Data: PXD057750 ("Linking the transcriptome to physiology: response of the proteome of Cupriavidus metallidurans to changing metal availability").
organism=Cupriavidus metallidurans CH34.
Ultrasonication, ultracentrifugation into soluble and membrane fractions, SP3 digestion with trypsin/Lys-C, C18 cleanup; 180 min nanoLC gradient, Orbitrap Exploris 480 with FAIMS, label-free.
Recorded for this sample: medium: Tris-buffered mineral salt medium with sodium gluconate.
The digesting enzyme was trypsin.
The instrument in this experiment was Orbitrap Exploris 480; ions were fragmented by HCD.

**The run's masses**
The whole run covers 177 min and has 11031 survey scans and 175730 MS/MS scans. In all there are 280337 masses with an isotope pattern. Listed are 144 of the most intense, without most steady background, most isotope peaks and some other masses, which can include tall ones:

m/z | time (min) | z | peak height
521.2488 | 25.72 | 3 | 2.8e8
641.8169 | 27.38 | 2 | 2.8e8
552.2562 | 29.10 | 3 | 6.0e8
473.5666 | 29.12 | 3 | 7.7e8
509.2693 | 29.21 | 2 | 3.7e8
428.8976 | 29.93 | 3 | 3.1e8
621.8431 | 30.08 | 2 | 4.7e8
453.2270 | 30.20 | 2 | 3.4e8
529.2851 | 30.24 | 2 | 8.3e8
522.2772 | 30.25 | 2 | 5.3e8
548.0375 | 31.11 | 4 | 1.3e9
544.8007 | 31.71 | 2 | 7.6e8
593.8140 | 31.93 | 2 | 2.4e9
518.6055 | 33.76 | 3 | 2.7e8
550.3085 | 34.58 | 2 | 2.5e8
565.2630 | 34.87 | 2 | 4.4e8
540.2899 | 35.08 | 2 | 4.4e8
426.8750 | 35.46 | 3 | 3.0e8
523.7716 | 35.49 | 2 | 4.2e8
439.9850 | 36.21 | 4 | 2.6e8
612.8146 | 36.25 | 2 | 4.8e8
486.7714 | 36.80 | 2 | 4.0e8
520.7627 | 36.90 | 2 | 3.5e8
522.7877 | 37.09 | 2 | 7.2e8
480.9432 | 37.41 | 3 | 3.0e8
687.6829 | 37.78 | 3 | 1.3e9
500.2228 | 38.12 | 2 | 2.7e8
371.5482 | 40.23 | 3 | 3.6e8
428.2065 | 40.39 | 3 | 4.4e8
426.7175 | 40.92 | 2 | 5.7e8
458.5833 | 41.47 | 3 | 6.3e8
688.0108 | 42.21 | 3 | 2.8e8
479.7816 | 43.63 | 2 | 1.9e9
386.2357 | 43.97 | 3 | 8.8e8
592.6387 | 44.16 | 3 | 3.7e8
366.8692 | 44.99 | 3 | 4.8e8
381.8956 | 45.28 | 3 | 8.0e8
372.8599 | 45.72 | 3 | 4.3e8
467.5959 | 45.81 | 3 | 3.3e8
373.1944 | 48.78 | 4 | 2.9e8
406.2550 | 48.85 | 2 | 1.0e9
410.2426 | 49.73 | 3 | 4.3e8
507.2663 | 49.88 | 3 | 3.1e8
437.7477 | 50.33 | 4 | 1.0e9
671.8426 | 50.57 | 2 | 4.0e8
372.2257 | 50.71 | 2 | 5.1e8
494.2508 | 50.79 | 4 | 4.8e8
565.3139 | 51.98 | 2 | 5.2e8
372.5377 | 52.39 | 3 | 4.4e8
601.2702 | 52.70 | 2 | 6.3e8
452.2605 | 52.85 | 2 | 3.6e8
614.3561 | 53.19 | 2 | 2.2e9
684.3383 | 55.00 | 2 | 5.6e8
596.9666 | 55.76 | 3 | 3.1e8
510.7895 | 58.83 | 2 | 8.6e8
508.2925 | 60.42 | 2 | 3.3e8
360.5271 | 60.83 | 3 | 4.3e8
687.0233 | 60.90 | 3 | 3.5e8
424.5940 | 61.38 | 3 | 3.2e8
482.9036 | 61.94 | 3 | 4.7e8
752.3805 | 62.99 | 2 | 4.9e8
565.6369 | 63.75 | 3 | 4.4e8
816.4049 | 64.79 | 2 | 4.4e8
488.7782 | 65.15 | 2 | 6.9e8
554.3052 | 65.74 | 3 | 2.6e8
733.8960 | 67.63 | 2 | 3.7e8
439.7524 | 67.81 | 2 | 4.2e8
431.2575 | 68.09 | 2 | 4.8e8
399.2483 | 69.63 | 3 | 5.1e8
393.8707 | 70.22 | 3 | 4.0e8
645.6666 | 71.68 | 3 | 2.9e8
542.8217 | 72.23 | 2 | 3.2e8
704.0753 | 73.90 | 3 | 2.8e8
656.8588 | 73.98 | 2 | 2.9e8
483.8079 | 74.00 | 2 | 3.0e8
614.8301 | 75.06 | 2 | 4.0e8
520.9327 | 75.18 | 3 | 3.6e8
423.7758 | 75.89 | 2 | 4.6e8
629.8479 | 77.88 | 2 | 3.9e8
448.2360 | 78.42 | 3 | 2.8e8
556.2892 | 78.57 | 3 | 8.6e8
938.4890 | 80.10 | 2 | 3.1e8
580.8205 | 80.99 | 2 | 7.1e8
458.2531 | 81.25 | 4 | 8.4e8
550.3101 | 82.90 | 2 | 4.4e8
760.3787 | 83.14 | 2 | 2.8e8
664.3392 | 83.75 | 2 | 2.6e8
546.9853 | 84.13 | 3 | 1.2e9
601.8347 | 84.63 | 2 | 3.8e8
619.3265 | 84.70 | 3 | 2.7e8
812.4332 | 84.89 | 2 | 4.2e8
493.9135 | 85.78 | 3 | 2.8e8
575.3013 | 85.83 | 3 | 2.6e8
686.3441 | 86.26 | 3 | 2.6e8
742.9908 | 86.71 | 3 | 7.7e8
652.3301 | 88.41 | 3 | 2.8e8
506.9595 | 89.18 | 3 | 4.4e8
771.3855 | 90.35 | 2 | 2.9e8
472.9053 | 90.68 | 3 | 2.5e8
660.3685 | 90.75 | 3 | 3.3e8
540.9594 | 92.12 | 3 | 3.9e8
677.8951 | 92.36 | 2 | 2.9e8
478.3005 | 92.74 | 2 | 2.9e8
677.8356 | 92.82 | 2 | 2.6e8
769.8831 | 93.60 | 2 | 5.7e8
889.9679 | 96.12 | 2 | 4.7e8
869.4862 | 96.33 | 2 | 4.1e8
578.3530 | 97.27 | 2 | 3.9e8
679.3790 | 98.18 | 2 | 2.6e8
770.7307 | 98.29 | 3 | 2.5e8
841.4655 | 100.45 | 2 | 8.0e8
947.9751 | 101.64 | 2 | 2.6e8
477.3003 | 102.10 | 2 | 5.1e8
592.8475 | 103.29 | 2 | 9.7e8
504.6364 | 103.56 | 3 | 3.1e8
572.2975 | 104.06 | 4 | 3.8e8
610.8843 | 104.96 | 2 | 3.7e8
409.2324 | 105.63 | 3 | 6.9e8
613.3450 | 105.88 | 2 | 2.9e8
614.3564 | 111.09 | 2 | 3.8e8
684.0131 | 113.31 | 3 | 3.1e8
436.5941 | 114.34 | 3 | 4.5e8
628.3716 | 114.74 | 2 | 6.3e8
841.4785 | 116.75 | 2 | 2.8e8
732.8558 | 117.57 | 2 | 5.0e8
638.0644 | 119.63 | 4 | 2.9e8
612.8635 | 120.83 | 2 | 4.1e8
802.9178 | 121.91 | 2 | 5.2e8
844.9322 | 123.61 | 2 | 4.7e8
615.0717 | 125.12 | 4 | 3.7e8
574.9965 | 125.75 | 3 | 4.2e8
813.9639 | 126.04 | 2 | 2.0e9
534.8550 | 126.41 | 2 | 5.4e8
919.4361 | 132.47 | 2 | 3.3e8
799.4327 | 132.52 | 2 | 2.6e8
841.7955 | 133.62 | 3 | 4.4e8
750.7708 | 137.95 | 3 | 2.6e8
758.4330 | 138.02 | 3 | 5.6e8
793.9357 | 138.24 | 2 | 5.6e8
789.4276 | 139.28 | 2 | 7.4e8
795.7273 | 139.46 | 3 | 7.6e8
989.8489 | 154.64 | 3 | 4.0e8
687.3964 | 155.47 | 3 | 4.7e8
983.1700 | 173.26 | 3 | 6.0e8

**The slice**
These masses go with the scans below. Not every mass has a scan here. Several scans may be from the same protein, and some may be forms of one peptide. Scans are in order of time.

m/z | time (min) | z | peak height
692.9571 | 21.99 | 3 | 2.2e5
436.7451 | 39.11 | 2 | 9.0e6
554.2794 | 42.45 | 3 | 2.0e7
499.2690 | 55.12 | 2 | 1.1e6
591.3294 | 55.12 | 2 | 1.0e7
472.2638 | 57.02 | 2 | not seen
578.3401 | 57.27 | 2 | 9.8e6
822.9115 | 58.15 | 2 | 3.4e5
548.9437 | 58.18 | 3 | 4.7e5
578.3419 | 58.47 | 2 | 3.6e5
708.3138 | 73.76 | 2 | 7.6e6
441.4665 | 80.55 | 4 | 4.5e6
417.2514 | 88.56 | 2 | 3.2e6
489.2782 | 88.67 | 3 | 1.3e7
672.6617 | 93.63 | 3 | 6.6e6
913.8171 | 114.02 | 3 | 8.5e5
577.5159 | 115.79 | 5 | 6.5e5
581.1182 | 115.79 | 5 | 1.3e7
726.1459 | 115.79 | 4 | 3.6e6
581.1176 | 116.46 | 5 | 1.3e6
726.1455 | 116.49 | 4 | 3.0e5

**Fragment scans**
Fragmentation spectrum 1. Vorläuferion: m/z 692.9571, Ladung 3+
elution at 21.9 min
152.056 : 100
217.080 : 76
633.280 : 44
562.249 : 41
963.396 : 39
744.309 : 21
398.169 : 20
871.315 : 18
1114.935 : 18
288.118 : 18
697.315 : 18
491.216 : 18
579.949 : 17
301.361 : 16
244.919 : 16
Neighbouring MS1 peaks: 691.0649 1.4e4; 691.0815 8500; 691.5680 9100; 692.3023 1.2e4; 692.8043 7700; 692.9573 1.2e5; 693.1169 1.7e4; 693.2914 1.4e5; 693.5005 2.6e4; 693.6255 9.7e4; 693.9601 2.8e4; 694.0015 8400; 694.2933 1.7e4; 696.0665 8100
Candidates, best first:
- TDAPANDGEATASDQAADNDK [fairly high]
Ion assignments:
- 217.080: b2
- 633.280: y6
- 562.249: y5
- 963.396: y9
- 744.309: y7-NH3
- 288.118: b3

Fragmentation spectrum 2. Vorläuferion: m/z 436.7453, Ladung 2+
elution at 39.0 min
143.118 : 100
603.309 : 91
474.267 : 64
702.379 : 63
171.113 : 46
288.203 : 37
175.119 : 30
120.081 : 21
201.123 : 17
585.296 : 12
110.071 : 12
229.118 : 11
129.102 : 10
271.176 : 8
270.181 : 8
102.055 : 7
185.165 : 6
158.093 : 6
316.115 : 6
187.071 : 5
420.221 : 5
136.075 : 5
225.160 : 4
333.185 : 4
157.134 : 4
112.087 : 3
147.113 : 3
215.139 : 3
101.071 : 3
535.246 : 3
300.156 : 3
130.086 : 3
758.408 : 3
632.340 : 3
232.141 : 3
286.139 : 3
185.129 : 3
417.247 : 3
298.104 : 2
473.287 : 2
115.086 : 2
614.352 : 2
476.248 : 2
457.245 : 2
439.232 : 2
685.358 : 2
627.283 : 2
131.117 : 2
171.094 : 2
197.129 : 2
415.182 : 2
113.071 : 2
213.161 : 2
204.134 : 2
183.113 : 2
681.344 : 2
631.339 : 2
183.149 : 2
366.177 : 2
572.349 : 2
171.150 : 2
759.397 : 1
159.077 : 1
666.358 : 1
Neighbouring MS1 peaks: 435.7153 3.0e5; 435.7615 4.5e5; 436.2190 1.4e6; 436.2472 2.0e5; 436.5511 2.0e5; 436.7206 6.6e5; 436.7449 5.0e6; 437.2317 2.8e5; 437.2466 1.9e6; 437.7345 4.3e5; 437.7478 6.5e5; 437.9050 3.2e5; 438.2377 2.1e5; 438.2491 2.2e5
Candidates, best first:
- GLVEGEIR [high]
Ion assignments:
- 143.118: a2
- 603.309: y5
- 474.267: y4
- 702.379: y6
- 171.113: b2
- 288.203: y2
- 175.119: y1
- 201.123: VE-CO internal
- 229.118: VE internal
- 271.176: y2-NH3
- 270.181: b3
- 102.055: imm. E
- 185.165: LV-CO internal
- 158.093: y1-NH3
- 316.115: EGE internal
- 187.071: EG internal
- 112.087: imm. R-NH3
- 300.156: GEI internal
- 286.139: VEG internal
- 417.247: y3
- 298.104: EGE-H2O internal
- 457.245: y4-NH3
- 685.358: y6-NH3
- 415.182: VEGE internal
- 213.161: LV internal
- 159.077: EG-CO internal

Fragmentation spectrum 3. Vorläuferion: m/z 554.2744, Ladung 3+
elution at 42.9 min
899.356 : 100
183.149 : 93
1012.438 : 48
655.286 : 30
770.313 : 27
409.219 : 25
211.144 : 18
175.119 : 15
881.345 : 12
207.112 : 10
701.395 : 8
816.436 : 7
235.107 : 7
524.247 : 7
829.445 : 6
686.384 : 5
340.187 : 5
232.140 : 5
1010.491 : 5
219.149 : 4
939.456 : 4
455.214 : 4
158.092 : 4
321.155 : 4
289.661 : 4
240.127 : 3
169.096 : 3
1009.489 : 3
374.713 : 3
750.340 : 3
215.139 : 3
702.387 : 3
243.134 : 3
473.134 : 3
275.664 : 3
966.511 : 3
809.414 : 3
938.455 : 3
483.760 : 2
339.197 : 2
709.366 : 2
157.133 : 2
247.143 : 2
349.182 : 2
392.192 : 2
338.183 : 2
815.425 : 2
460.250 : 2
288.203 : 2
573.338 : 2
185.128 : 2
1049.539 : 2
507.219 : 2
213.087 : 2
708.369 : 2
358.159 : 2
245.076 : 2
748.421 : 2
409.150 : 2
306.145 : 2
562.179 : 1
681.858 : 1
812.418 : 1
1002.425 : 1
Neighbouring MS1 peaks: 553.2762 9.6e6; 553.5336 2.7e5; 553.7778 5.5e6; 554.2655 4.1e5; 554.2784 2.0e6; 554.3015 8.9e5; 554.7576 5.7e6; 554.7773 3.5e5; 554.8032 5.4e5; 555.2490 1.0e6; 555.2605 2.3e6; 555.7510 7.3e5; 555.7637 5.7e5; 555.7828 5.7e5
Candidates, best first:
- YAALEM[+15.9949]HQGAIVEGR [fairly high]
Ion assignments:
- 175.119: y1
- 207.112: a2
- 701.395: y7
- 235.107: b2
- 829.445: y8
- 232.140: y2
- 158.092: y1-NH3
- 966.511: y9
- 483.760: y9 2+
- 460.250: y4
- 573.338: y5
- 306.145: b3
- 812.418: y8-NH3

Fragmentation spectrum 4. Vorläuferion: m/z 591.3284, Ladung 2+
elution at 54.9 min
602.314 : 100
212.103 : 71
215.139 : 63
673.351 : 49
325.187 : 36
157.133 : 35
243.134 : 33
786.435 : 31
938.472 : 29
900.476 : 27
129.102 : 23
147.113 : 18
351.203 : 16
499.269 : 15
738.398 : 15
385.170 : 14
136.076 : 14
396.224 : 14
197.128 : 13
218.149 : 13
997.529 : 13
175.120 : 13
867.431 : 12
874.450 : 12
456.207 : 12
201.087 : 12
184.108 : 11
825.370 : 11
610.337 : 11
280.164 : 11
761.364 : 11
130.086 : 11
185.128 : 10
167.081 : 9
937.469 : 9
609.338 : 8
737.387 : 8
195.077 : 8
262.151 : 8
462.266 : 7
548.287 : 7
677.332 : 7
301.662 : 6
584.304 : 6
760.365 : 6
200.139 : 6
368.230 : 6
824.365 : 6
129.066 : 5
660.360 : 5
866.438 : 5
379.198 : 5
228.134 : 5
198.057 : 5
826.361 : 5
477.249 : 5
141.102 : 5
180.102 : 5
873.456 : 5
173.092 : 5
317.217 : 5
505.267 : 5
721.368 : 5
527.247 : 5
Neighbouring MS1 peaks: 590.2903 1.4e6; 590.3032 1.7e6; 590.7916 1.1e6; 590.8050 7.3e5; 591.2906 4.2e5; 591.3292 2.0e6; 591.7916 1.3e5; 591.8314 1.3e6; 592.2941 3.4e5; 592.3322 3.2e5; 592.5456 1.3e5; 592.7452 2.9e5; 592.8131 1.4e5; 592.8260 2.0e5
Candidates, best first:
- ALPNLAPSAEAK [high]
Ion assignments:
- 602.314: y6
- 673.351: y7
- 325.187: LPN internal
- 157.133: a2
- 786.435: y8
- 900.476: y9
- 129.102: y1-H2O
- 147.113: y1
- 499.269: y10 2+
- 385.170: PSAE internal
- 396.224: b4
- 218.149: y2
- 997.529: y10
- 456.207: PSAEA internal
- 130.086: y1-NH3
- 185.128: b2
- 301.662: y6 2+
- 584.304: y6-H2O
- 200.139: y2-H2O
- 368.230: a4
- 379.198: b4-NH3
- 505.267: y5
Apparently also in the isolation window: LEIM[+15.9949]EAC[+57.0215]GIK [z=2] - b2 243.134, y3 317.217, y4 477.249, y5 548.287, y6 677.332, y7 824.365

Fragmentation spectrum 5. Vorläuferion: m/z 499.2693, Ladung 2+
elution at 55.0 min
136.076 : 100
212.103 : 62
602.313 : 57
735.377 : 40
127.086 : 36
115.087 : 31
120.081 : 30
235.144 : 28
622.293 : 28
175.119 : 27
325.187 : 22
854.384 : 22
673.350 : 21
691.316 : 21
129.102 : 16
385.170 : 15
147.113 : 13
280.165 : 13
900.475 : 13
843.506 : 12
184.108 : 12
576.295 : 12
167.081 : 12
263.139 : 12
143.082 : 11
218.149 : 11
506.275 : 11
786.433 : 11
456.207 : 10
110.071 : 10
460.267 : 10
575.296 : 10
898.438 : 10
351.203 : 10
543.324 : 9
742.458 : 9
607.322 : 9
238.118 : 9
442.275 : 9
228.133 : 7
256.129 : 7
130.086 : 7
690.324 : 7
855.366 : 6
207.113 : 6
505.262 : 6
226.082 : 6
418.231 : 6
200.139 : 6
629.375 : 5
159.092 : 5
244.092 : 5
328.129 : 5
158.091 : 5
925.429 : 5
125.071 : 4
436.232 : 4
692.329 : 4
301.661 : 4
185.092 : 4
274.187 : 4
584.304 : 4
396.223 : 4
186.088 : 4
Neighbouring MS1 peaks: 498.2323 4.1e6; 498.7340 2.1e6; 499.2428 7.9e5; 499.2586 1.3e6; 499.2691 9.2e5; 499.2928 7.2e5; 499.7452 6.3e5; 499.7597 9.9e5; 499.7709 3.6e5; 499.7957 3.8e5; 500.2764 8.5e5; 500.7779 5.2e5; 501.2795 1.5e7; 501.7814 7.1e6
Relative to scan 4, the neutral mass is about 184.12 Da lighter. The two peak together, so the shorter may have broken off the longer in the ion source. The peaks in common include scan 4's y1, y2, y5, y6, y6 2+, y7, y8 and y9. Shifted by that mass: scan 4's b4 to 212.103 (b2 here).
Candidates, best first:
- PNLAPSAEAK [high]
Ion assignments:
- 212.103: b2
- 602.313: y6
- 325.187: b3
- 673.350: y7
- 129.102: y1-H2O
- 385.170: PSAE internal
- 147.113: y1
- 900.475: y9
- 184.108: a2
- 218.149: y2
- 786.433: y8
- 456.207: PSAEA internal
- 238.118: APS-H2O internal
- 256.129: APS internal
- 130.086: y1-NH3
- 505.262: y5
- 418.231: y4
- 200.139: y2-H2O
- 301.661: y6 2+
- 584.304: y6-H2O
- 396.223: b4

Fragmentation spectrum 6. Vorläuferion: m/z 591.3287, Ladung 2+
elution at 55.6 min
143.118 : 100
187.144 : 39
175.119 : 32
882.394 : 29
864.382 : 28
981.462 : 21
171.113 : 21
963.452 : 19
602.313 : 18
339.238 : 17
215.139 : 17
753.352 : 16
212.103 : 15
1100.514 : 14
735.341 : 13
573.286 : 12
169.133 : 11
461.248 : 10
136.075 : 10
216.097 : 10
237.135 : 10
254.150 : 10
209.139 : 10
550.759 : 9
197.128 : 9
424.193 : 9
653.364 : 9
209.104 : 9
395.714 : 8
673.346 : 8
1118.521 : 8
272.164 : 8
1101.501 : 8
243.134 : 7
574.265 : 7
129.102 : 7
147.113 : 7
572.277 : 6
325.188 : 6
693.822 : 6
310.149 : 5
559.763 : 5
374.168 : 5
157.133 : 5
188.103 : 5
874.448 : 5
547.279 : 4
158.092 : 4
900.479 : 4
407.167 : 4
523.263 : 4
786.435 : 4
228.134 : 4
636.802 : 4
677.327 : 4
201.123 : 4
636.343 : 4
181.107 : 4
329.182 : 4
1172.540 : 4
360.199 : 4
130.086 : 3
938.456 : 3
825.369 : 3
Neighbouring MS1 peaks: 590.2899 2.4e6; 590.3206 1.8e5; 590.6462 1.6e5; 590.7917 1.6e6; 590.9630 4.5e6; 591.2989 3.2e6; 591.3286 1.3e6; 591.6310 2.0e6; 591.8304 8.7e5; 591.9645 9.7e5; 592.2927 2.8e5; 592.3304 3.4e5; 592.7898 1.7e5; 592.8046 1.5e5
Same precursor as scan 4. The peaks in common include scan 4's y1, y6, y7, y8 and y9.
Candidates, best first:
- ALPNLAPSAEAK [fairly high]
Ion assignments:
- 602.313: y6
- 673.346: y7
- 129.102: y1-H2O
- 147.113: y1
- 157.133: a2
- 900.479: y9
- 786.435: y8
- 201.123: y2-NH3
- 329.182: y3-H2O
- 130.086: y1-NH3

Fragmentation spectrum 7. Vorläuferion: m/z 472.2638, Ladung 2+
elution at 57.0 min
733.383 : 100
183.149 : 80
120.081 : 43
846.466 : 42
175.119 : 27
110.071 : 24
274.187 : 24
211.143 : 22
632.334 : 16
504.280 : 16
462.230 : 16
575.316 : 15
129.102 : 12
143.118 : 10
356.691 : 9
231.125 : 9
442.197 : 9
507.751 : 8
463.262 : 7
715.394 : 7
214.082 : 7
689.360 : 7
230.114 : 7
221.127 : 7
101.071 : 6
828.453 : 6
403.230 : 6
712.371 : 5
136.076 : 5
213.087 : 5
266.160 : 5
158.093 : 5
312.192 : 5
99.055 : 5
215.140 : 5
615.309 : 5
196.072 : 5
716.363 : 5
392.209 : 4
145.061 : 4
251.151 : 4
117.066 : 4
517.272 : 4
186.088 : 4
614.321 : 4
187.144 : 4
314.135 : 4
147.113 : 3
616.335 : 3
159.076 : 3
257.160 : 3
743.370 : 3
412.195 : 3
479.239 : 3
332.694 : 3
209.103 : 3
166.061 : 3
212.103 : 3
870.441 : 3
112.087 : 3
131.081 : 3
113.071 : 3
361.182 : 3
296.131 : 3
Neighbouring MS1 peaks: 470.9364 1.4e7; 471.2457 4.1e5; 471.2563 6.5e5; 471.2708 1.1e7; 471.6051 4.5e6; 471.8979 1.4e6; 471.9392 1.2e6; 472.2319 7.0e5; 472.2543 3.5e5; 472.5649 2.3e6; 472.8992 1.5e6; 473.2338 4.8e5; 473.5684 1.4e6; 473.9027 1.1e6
Candidates, best first:
- PLTQTEVR [high]
Ion assignments:
- 733.383: y6
- 183.149: a2
- 846.466: y7
- 175.119: y1
- 274.187: y2
- 211.143: b2
- 632.334: y5
- 504.280: y4
- 463.262: parent-H2O 2+
- 230.114: TQ internal
- 101.071: imm. Q
- 828.453: y7-H2O
- 403.230: y3
- 158.093: y1-NH3
- 312.192: b3
- 215.140: LT internal
- 615.309: y5-NH3
- 614.321: y5-H2O
- 187.144: LT-CO internal
- 257.160: y2-NH3
- 212.103: TQ-H2O internal
- 112.087: imm. R-NH3

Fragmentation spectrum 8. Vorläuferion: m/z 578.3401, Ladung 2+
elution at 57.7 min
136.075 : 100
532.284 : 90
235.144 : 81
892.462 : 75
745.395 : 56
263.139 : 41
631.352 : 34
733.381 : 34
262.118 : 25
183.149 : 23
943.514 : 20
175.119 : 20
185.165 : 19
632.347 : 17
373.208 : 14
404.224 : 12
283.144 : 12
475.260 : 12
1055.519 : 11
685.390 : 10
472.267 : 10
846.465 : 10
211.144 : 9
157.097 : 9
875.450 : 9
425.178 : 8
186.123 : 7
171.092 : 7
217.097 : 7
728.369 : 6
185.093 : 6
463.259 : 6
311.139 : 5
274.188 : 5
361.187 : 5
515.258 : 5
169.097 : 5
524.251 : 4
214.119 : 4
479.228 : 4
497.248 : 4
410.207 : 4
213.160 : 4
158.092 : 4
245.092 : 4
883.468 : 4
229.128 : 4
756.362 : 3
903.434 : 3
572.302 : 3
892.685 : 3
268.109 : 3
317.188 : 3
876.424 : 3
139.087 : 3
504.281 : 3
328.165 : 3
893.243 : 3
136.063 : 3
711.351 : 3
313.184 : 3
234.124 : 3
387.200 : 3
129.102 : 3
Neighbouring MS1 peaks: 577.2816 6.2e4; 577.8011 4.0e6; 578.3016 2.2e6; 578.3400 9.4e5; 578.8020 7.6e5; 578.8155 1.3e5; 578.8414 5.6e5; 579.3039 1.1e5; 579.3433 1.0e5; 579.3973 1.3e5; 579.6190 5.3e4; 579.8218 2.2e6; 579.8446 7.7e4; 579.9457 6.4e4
Compared with scan 7, the neutral mass is about 212.15 Da heavier. The peaks in common include scan 7's y1, y2, y4, y5, y6 and y7.
Candidates, best first:
- LVPLTQTEVR [high]
Ion assignments:
- 733.381: y6
- 943.514: y8
- 175.119: y1
- 185.165: a2
- 632.347: y5
- 472.267: y8 2+
- 846.465: y7
- 463.259: y8-H2O 2+
- 274.188: y2
- 213.160: b2
- 158.092: y1-NH3
- 504.281: y4
Apparently also in the isolation window: VYFNVGAGTAR [z=2] - b2 263.139, y4 404.224, b3 410.207, y5 475.260, b4 524.251, y6 532.284, y7 631.352, y8 745.395, y9 892.462

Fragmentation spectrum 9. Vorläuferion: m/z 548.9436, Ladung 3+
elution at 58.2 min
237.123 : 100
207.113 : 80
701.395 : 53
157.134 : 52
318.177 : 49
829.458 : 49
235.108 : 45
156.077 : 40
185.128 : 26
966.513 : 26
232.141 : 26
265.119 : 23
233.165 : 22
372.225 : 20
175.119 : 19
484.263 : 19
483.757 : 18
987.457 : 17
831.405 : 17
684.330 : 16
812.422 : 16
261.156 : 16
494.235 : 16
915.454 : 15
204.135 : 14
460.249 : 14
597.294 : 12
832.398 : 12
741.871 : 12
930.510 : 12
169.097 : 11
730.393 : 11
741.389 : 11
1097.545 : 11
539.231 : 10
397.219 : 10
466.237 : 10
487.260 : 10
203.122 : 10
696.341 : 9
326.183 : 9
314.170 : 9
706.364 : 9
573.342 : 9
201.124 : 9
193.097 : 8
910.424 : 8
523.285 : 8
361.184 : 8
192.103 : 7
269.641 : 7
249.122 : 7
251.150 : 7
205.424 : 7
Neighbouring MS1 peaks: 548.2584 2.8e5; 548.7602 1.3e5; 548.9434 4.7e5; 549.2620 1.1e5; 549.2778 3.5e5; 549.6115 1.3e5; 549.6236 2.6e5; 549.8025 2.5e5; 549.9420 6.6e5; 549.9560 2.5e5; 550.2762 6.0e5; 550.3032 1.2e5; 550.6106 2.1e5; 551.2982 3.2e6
Against scan 3, the neutral mass is about 15.99 Da lighter. The peaks in common include scan 3's y1, y2, y4, y5, y7, y8, y9 and y9 2+.
Candidates, best first:
- YAALEMHQGAIVEGR [high]
Ion assignments:
- 207.113: a2
- 701.395: y7
- 829.458: y8
- 235.108: b2
- 966.513: y9
- 232.141: y2
- 175.119: y1
- 484.263: y9 2+ iso1
- 483.757: y9 2+
- 812.422: y8-NH3
- 460.249: y4
- 741.389: y14 2+
- 1097.545: y10
- 314.170: ALE internal
- 573.342: y5
- 361.184: y3
Apparently also in the isolation window: TYFSAEAGLH [z=2] - y1 156.077, b2 265.119, y3 326.183, y4 397.219, y7 684.330, y8 831.405

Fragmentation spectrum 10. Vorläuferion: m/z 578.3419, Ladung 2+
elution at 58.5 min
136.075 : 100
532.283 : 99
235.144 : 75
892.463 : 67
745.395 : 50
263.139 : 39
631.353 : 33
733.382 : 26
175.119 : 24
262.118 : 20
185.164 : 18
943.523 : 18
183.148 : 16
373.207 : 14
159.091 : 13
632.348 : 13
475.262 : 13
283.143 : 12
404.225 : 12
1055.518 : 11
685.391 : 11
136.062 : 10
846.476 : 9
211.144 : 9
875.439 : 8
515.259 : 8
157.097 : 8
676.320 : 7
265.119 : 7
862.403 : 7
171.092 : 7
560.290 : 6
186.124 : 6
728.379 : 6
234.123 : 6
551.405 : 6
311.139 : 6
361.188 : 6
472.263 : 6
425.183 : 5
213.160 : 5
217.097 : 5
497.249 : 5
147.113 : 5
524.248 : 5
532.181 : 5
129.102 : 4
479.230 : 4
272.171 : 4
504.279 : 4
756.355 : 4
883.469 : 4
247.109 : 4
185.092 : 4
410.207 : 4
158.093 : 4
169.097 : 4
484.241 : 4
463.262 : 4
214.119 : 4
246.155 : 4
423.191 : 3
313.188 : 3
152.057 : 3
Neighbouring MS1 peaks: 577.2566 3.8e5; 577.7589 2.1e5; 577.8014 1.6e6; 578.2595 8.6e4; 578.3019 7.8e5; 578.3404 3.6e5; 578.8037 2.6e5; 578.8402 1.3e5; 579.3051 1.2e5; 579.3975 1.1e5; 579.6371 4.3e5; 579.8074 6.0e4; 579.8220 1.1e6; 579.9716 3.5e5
The same precursor as scan 8. Recurring here: scan 8's b2, y1, y4, y5, y6, y7, y8 and y8 2+.
Candidates, best first:
- LVPLTQTEVR [fairly high]
Ion assignments:
- 733.382: y6
- 175.119: y1
- 185.164: a2
- 943.523: y8
- 632.348: y5
- 846.476: y7
- 472.263: y8 2+
- 213.160: b2
- 504.279: y4
- 158.093: y1-NH3
- 463.262: y8-H2O 2+
Apparently also in the isolation window: VYFNVGAGTAR [z=2] - y2 246.155, b2 263.139, y4 404.225, b3 410.207, y5 475.262, b4 524.248, y6 532.283, y7 631.353, y8 745.395, y9 892.463

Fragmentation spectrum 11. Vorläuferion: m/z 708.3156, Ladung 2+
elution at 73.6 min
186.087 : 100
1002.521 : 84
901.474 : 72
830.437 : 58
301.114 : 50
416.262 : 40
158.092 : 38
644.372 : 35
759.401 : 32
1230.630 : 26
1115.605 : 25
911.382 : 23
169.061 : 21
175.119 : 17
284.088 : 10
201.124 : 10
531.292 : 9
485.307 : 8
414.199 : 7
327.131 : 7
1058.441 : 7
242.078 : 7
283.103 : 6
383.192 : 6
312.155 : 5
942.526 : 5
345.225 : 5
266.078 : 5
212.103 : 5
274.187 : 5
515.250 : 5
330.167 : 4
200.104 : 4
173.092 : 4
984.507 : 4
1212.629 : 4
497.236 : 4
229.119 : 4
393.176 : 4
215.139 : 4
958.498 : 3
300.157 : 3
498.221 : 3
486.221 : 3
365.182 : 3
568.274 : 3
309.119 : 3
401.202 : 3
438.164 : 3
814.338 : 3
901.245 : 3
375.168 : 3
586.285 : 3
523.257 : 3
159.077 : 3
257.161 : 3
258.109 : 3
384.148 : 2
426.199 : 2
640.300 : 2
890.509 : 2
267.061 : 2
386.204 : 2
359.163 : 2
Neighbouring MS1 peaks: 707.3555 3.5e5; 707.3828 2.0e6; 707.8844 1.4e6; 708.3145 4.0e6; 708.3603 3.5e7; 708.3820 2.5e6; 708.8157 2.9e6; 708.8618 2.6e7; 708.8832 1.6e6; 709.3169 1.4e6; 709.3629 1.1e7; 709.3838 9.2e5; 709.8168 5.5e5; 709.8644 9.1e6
Candidates, best first:
- GTAQFPMC[+57.0215]GFSGR [fairly high]
Ion assignments:
- 158.092: y1-NH3
- 911.382: y8
- 175.119: y1
- 1058.441: y9
- 212.103: b3-H2O
- 814.338: y7
- 523.257: y5
- 159.077: b2

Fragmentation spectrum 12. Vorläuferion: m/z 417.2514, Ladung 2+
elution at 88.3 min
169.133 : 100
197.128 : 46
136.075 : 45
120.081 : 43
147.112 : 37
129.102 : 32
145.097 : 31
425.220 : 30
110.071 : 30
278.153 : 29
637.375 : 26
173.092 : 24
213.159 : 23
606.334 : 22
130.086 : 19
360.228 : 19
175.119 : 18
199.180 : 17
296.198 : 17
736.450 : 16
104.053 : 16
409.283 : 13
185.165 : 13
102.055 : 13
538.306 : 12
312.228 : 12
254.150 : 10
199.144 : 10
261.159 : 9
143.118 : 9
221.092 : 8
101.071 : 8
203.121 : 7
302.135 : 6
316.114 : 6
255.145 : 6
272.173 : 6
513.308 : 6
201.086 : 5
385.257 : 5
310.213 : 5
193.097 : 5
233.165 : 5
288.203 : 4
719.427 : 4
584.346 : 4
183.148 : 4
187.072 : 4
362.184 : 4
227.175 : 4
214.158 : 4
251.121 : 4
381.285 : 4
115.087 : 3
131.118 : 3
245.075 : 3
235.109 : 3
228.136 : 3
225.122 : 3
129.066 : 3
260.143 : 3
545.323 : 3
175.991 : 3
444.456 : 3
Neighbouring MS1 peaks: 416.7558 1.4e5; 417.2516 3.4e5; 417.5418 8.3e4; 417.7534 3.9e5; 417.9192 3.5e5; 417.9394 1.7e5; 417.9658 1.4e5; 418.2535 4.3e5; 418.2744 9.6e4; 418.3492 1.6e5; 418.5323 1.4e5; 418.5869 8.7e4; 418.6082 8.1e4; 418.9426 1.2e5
Candidates, best first:
- PVVLFMK [high]
Ion assignments:
- 169.133: a2
- 197.128: b2
- 120.081: imm. F
- 147.112: y1
- 129.102: y1-H2O
- 425.220: y3
- 278.153: y2
- 637.375: y5
- 213.159: VL internal
- 130.086: y1-NH3
- 360.228: VLF internal
- 296.198: b3
- 736.450: y6
- 104.053: imm. M
- 409.283: b4
- 185.165: VL-CO internal
- 538.306: y4
- 312.228: VVL internal
- 199.144: VV internal
- 261.159: LF internal
- 233.165: LF-CO internal
- 719.427: y6-NH3
- 381.285: a4
- 260.143: y2-H2O

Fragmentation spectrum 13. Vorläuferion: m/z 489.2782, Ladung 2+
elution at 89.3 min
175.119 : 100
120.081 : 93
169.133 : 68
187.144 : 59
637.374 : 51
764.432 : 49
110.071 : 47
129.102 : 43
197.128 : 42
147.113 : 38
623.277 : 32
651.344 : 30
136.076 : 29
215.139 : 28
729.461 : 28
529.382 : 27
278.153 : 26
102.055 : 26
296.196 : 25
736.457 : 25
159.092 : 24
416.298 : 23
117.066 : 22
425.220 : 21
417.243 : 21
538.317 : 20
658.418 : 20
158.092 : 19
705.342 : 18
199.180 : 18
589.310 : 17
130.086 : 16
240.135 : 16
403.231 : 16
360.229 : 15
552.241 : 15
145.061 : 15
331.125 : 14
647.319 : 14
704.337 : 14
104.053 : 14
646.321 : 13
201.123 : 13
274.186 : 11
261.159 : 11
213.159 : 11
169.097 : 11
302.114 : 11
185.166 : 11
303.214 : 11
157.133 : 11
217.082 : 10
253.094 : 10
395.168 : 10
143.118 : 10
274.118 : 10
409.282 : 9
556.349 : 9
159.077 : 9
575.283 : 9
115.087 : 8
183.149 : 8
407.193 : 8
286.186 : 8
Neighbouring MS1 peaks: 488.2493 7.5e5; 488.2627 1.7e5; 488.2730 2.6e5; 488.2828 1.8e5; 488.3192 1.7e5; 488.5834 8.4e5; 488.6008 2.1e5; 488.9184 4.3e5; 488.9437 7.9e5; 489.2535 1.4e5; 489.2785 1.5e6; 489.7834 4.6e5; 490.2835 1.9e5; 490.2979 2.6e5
Against scan 12, the neutral mass is about 144.05 Da heavier. The peaks in common include that scan's y1, y2, y3 and y5.
Candidates, best first:
- GSPVVLFMK [fairly high]
Ion assignments:
- 120.081: imm. F
- 637.374: y5
- 129.102: y1-H2O
- 147.113: y1
- 278.153: y2
- 296.196: PVV internal
- 117.066: a2
- 425.220: y3
- 130.086: y1-NH3
- 360.229: VLF internal
- 145.061: b2
- 104.053: imm. M
- 409.282: PVVL internal
- 556.349: PVVLF internal
Apparently also in the isolation window: KDYPAAIDWLDR [z=3] - y1 175.119, y3 403.231, b3 407.193, b5 575.283, y4 589.310, b6 646.321, y5 704.337

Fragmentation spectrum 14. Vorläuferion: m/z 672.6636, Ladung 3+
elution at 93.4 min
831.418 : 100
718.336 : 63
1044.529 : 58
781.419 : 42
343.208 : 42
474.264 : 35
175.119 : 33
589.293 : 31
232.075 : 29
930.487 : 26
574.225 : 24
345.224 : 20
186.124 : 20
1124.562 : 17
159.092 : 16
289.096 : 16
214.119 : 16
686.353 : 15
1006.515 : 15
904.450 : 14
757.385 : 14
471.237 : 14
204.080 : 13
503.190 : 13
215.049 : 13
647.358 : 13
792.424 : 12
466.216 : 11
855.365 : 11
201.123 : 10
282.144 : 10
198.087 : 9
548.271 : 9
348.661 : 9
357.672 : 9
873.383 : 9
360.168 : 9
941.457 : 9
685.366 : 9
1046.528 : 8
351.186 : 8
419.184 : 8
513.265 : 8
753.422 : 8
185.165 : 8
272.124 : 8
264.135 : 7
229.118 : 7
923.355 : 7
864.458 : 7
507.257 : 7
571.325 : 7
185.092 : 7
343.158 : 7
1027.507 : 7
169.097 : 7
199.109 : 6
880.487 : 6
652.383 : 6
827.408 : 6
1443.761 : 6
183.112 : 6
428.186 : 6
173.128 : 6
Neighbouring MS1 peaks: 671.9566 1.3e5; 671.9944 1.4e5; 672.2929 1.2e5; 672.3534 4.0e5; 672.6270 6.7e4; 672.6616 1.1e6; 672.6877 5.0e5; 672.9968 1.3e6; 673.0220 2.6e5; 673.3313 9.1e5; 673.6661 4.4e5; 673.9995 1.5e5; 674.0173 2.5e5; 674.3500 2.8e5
Candidates, best first:
- AC[+57.0215]GVDAPTTVNVLEDEGIR [high]
Ion assignments:
- 831.418: y7
- 718.336: y6
- 1044.529: y9
- 474.264: y4
- 175.119: y1
- 589.293: y5
- 232.075: b2
- 930.487: y8
- 574.225: b6
- 345.224: y3
- 186.124: VN-CO internal
- 289.096: b3
- 214.119: VN internal
- 204.080: a2
- 503.190: b5
- 855.365: b9-H2O
- 201.123: TV internal
- 873.383: b9
- 513.265: PTTVN internal
- 272.124: GVD internal
- 343.158: GVDA internal
- 1027.507: y9-NH3
- 169.097: AP internal
- 199.109: PT internal
- 183.112: TV-H2O internal
- 173.128: TV-CO internal

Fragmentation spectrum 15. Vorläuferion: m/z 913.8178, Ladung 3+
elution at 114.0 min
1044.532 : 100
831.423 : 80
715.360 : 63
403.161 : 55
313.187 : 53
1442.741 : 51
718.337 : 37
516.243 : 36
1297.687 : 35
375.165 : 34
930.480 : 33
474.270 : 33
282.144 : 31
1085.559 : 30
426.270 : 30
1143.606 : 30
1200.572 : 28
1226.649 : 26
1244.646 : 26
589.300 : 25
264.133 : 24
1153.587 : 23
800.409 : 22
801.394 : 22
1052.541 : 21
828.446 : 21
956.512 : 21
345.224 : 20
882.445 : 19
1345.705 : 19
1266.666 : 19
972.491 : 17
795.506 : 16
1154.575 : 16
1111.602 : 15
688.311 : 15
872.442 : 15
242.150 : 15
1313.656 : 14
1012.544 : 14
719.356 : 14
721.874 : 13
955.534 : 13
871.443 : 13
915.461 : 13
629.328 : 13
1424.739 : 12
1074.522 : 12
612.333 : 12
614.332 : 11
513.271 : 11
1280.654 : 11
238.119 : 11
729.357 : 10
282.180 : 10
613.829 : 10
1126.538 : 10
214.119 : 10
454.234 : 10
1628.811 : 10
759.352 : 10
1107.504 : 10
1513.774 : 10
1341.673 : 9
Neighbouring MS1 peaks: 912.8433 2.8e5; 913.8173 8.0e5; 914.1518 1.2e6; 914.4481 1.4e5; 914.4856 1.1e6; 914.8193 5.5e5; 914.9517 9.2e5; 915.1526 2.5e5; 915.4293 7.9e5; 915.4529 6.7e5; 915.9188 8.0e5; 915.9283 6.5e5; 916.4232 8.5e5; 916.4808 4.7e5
Compared with scan 14, this peptide measures about 723.46 Da heavier. Shared peaks include that scan's y3, y4, y5, y6, y7, y8 and y9. Shifted by that mass: that scan's b2 to 955.534 (b8 here), b3 to 1012.544 (b9 here), b5 to 1226.649 (b11 here), b6 to 1297.687 (b12 here).
Candidates, best first:
- AIQILK[+57.0215]AC[+57.0215]GVDAPTTVNVLEDEGIR [medium]
Ion assignments:
- 1044.532: y9
- 831.423: y7
- 313.187: b3
- 1442.741: y13
- 718.337: y6
- 1297.687: b12
- 930.480: y8
- 474.270: y4
- 426.270: b4
- 1143.606: y10
- 1226.649: b11
- 1244.646: y11
- 589.300: y5
- 345.224: y3
- 1345.705: y12
- 795.506: b7
- 242.150: IQ internal
- 1012.544: b9
- 721.874: y13 2+
- 955.534: b8
- 1424.739: y13-H2O
- 612.333: PTTVNV internal
- 614.332: b11 2+ iso1
- 1280.654: b12-NH3
- 613.829: b11 2+
- 214.119: VN internal
- 1628.811: y15
- 1513.774: y14

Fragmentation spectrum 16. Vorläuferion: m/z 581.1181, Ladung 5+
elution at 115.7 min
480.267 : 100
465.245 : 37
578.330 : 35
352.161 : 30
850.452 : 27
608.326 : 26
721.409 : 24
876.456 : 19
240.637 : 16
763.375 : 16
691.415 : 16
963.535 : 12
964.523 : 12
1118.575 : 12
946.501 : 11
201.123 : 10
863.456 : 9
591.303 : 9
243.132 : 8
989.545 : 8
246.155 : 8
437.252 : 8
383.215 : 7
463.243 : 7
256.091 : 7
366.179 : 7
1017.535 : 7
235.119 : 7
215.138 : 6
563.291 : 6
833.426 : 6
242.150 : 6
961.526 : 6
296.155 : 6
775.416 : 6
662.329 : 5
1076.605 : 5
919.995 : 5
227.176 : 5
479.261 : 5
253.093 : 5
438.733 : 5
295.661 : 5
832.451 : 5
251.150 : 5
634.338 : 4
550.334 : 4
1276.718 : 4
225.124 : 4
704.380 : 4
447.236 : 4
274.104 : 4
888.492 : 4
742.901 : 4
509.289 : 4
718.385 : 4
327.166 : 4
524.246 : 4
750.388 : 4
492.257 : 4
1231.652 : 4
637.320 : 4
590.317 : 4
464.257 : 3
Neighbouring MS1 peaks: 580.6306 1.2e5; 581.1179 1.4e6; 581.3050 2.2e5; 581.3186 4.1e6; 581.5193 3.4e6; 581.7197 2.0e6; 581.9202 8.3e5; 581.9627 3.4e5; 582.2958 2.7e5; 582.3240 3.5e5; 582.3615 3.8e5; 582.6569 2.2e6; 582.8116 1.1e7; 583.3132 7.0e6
Candidates, best first:
- VDHLILN[+0.9840]GTVTGPVHAAELLELQPHAR [fairly high]
Ion assignments:
- 480.267: y4
- 465.245: b4
- 578.330: b5
- 352.161: b3
- 850.452: y7
- 608.326: y5
- 721.409: y6
- 240.637: y4 2+
- 691.415: b6
- 963.535: y8
- 946.501: b9-H2O
- 201.123: TV internal
- 863.456: b8
- 591.303: y5-NH3
- 243.132: EL internal
- 246.155: y2
- 437.252: a4
- 383.215: y3
- 463.243: y4-NH3
- 256.091: N[+0.9840]GT-H2O internal
- 366.179: DHL internal
- 235.119: PH internal
- 215.138: EL-CO internal
- 833.426: y7-NH3
- 242.150: LQ internal
- 296.155: y5-NH3 2+
- 775.416: y22 3+
- 919.995: y17 2+
- 227.176: LI internal
- 479.261: DHLI internal
- 253.093: DH internal
- 251.150: HL internal
- 550.334: a5
- 225.124: EL-H2O internal
- 704.380: y6-NH3
- 447.236: b4-H2O
- 274.104: N[+0.9840]GT internal
- 742.901: y13 2+

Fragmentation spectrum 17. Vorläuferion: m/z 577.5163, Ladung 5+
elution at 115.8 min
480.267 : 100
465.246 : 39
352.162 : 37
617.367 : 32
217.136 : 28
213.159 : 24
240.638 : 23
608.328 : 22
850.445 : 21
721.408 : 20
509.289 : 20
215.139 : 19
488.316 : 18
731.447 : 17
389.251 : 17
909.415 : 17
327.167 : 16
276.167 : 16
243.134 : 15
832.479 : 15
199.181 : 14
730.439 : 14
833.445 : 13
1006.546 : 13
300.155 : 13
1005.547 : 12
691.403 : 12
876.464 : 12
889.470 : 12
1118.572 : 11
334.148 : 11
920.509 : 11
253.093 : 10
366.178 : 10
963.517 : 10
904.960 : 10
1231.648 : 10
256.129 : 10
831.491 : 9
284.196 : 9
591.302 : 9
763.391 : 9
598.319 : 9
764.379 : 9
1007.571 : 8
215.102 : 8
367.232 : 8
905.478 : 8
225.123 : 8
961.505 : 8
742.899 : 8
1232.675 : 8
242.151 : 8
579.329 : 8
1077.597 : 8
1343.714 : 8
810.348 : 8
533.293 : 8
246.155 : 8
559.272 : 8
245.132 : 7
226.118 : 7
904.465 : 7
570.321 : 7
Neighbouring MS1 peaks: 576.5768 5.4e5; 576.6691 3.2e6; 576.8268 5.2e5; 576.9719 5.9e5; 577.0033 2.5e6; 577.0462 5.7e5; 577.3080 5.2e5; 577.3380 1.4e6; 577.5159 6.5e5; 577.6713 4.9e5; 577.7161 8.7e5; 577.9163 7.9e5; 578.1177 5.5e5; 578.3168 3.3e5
Candidates, best first:
- VDHLILN[-17.0265]GTVTGPVHAAELLELQPHAR [very low]
Ion assignments:
- 480.267: y4
- 465.246: b4
- 352.162: b3
- 240.638: y4 2+
- 608.328: y5
- 850.445: y7
- 721.408: y6
- 691.403: b6
- 334.148: b3-H2O
- 366.178: DHL internal
- 904.960: b18 2+ iso1
- 256.129: TGP internal
- 591.302: y5-NH3
- 215.102: b2
- 742.899: y13 2+
- 246.155: y2
- 904.465: b18 2+

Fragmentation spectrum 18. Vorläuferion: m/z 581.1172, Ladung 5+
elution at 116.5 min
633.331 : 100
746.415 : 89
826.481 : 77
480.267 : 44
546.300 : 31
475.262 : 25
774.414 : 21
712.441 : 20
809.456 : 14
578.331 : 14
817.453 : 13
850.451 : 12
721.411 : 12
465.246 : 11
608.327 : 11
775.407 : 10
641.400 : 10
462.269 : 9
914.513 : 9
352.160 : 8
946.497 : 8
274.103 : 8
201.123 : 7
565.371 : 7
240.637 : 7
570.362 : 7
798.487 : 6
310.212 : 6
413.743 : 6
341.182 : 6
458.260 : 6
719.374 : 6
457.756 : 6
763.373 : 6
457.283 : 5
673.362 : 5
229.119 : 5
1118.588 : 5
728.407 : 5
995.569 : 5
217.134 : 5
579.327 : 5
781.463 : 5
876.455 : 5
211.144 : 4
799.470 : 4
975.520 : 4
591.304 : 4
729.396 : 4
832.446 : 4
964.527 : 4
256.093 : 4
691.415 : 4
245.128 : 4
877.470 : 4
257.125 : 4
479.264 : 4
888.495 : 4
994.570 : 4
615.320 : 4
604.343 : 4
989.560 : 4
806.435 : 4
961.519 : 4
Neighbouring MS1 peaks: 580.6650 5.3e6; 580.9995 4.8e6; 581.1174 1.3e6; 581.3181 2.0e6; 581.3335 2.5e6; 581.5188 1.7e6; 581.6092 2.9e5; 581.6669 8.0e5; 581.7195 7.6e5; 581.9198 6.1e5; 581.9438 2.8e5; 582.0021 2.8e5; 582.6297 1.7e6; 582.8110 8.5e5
Same precursor as scan 16. The peaks in common include scan 16's b5, b6, y4, y4 2+, y5, y6, y7 and y22 3+.
Candidates, best first:
- VDHLILN[+0.9840]GTVTGPVHAAELLELQPHAR [fairly high]
Ion assignments:
- 480.267: y4
- 578.331: b5
- 850.451: y7
- 721.411: y6
- 465.246: b4
- 608.327: y5
- 775.407: y22 3+
- 352.160: b3
- 946.497: b9-H2O
- 274.103: N[+0.9840]GT internal
- 240.637: y4 2+
- 591.304: y5-NH3
- 832.446: y7-H2O
- 964.527: b9
- 256.093: N[+0.9840]GT-H2O internal
- 691.415: b6
- 479.264: DHLI internal
- 806.435: b7
- 961.519: b19-NH3 2+

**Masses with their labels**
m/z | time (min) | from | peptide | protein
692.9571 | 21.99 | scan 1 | TDAPANDGEATASDQAADNDK | Polymer-forming cytoskeletal protein (Q1LRC7)
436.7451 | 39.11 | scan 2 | GLVEGEIR | Polymer-forming cytoskeletal protein (Q1LRC7)
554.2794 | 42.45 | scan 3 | YAALEM[+15.9949]HQGAIVEGR | Polymer-forming cytoskeletal protein (Q1LRC7)
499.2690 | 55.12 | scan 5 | PNLAPSAEAK | Polymer-forming cytoskeletal protein (Q1LRC7)
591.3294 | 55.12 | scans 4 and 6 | ALPNLAPSAEAK | Polymer-forming cytoskeletal protein (Q1LRC7)
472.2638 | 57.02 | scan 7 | PLTQTEVR | Polymer-forming cytoskeletal protein (Q1LRC7)
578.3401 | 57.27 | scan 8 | LVPLTQTEVR | Polymer-forming cytoskeletal protein (Q1LRC7)
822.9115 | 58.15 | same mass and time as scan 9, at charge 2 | YAALEMHQGAIVEGR | Polymer-forming cytoskeletal protein (Q1LRC7)
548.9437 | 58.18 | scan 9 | YAALEMHQGAIVEGR | Polymer-forming cytoskeletal protein (Q1LRC7)
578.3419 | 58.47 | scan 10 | LVPLTQTEVR | Polymer-forming cytoskeletal protein (Q1LRC7)
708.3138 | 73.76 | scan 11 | GTAQFPMC[+57.0215]GFSGR | ydhD
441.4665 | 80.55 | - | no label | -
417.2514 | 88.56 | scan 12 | PVVLFMK | ydhD
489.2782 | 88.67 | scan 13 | GSPVVLFMK | ydhD
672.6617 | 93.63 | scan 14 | AC[+57.0215]GVDAPTTVNVLEDEGIR | ydhD
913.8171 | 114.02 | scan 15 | AIQILK[+57.0215]AC[+57.0215]GVDAPTTVNVLEDEGIR (uncertain) | ydhD, if the peptide is right
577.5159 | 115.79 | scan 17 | VDHLILN[-17.0265]GTVTGPVHAAELLELQPHAR (only a guess) | Polymer-forming cytoskeletal protein (Q1LRC7), if the peptide is right
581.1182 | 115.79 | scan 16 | VDHLILN[+0.9840]GTVTGPVHAAELLELQPHAR | Polymer-forming cytoskeletal protein (Q1LRC7)
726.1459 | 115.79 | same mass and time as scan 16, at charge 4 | VDHLILN[+0.9840]GTVTGPVHAAELLELQPHAR | Polymer-forming cytoskeletal protein (Q1LRC7)
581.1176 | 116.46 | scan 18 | VDHLILN[+0.9840]GTVTGPVHAAELLELQPHAR | Polymer-forming cytoskeletal protein (Q1LRC7)
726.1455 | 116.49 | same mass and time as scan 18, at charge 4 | VDHLILN[+0.9840]GTVTGPVHAAELLELQPHAR | Polymer-forming cytoskeletal protein (Q1LRC7)

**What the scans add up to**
- Scans 1, 2, 3, 4, 5, 6, 7, 8, 9, 10, 16 and 18: 8 peptides of Polymer-forming cytoskeletal protein (Rmet_0413, Q1LRC7). These scans cover residues 57-91 and 98-155 of its 164 residues. Scan 17 may belong here too.
- Scans 11, 12, 13 and 14: 4 peptides of Glutaredoxin (ydhD, Q1LIF0). These scans cover residues 28-49 and 56-74 of its 117 residues. Scan 15 may belong here too.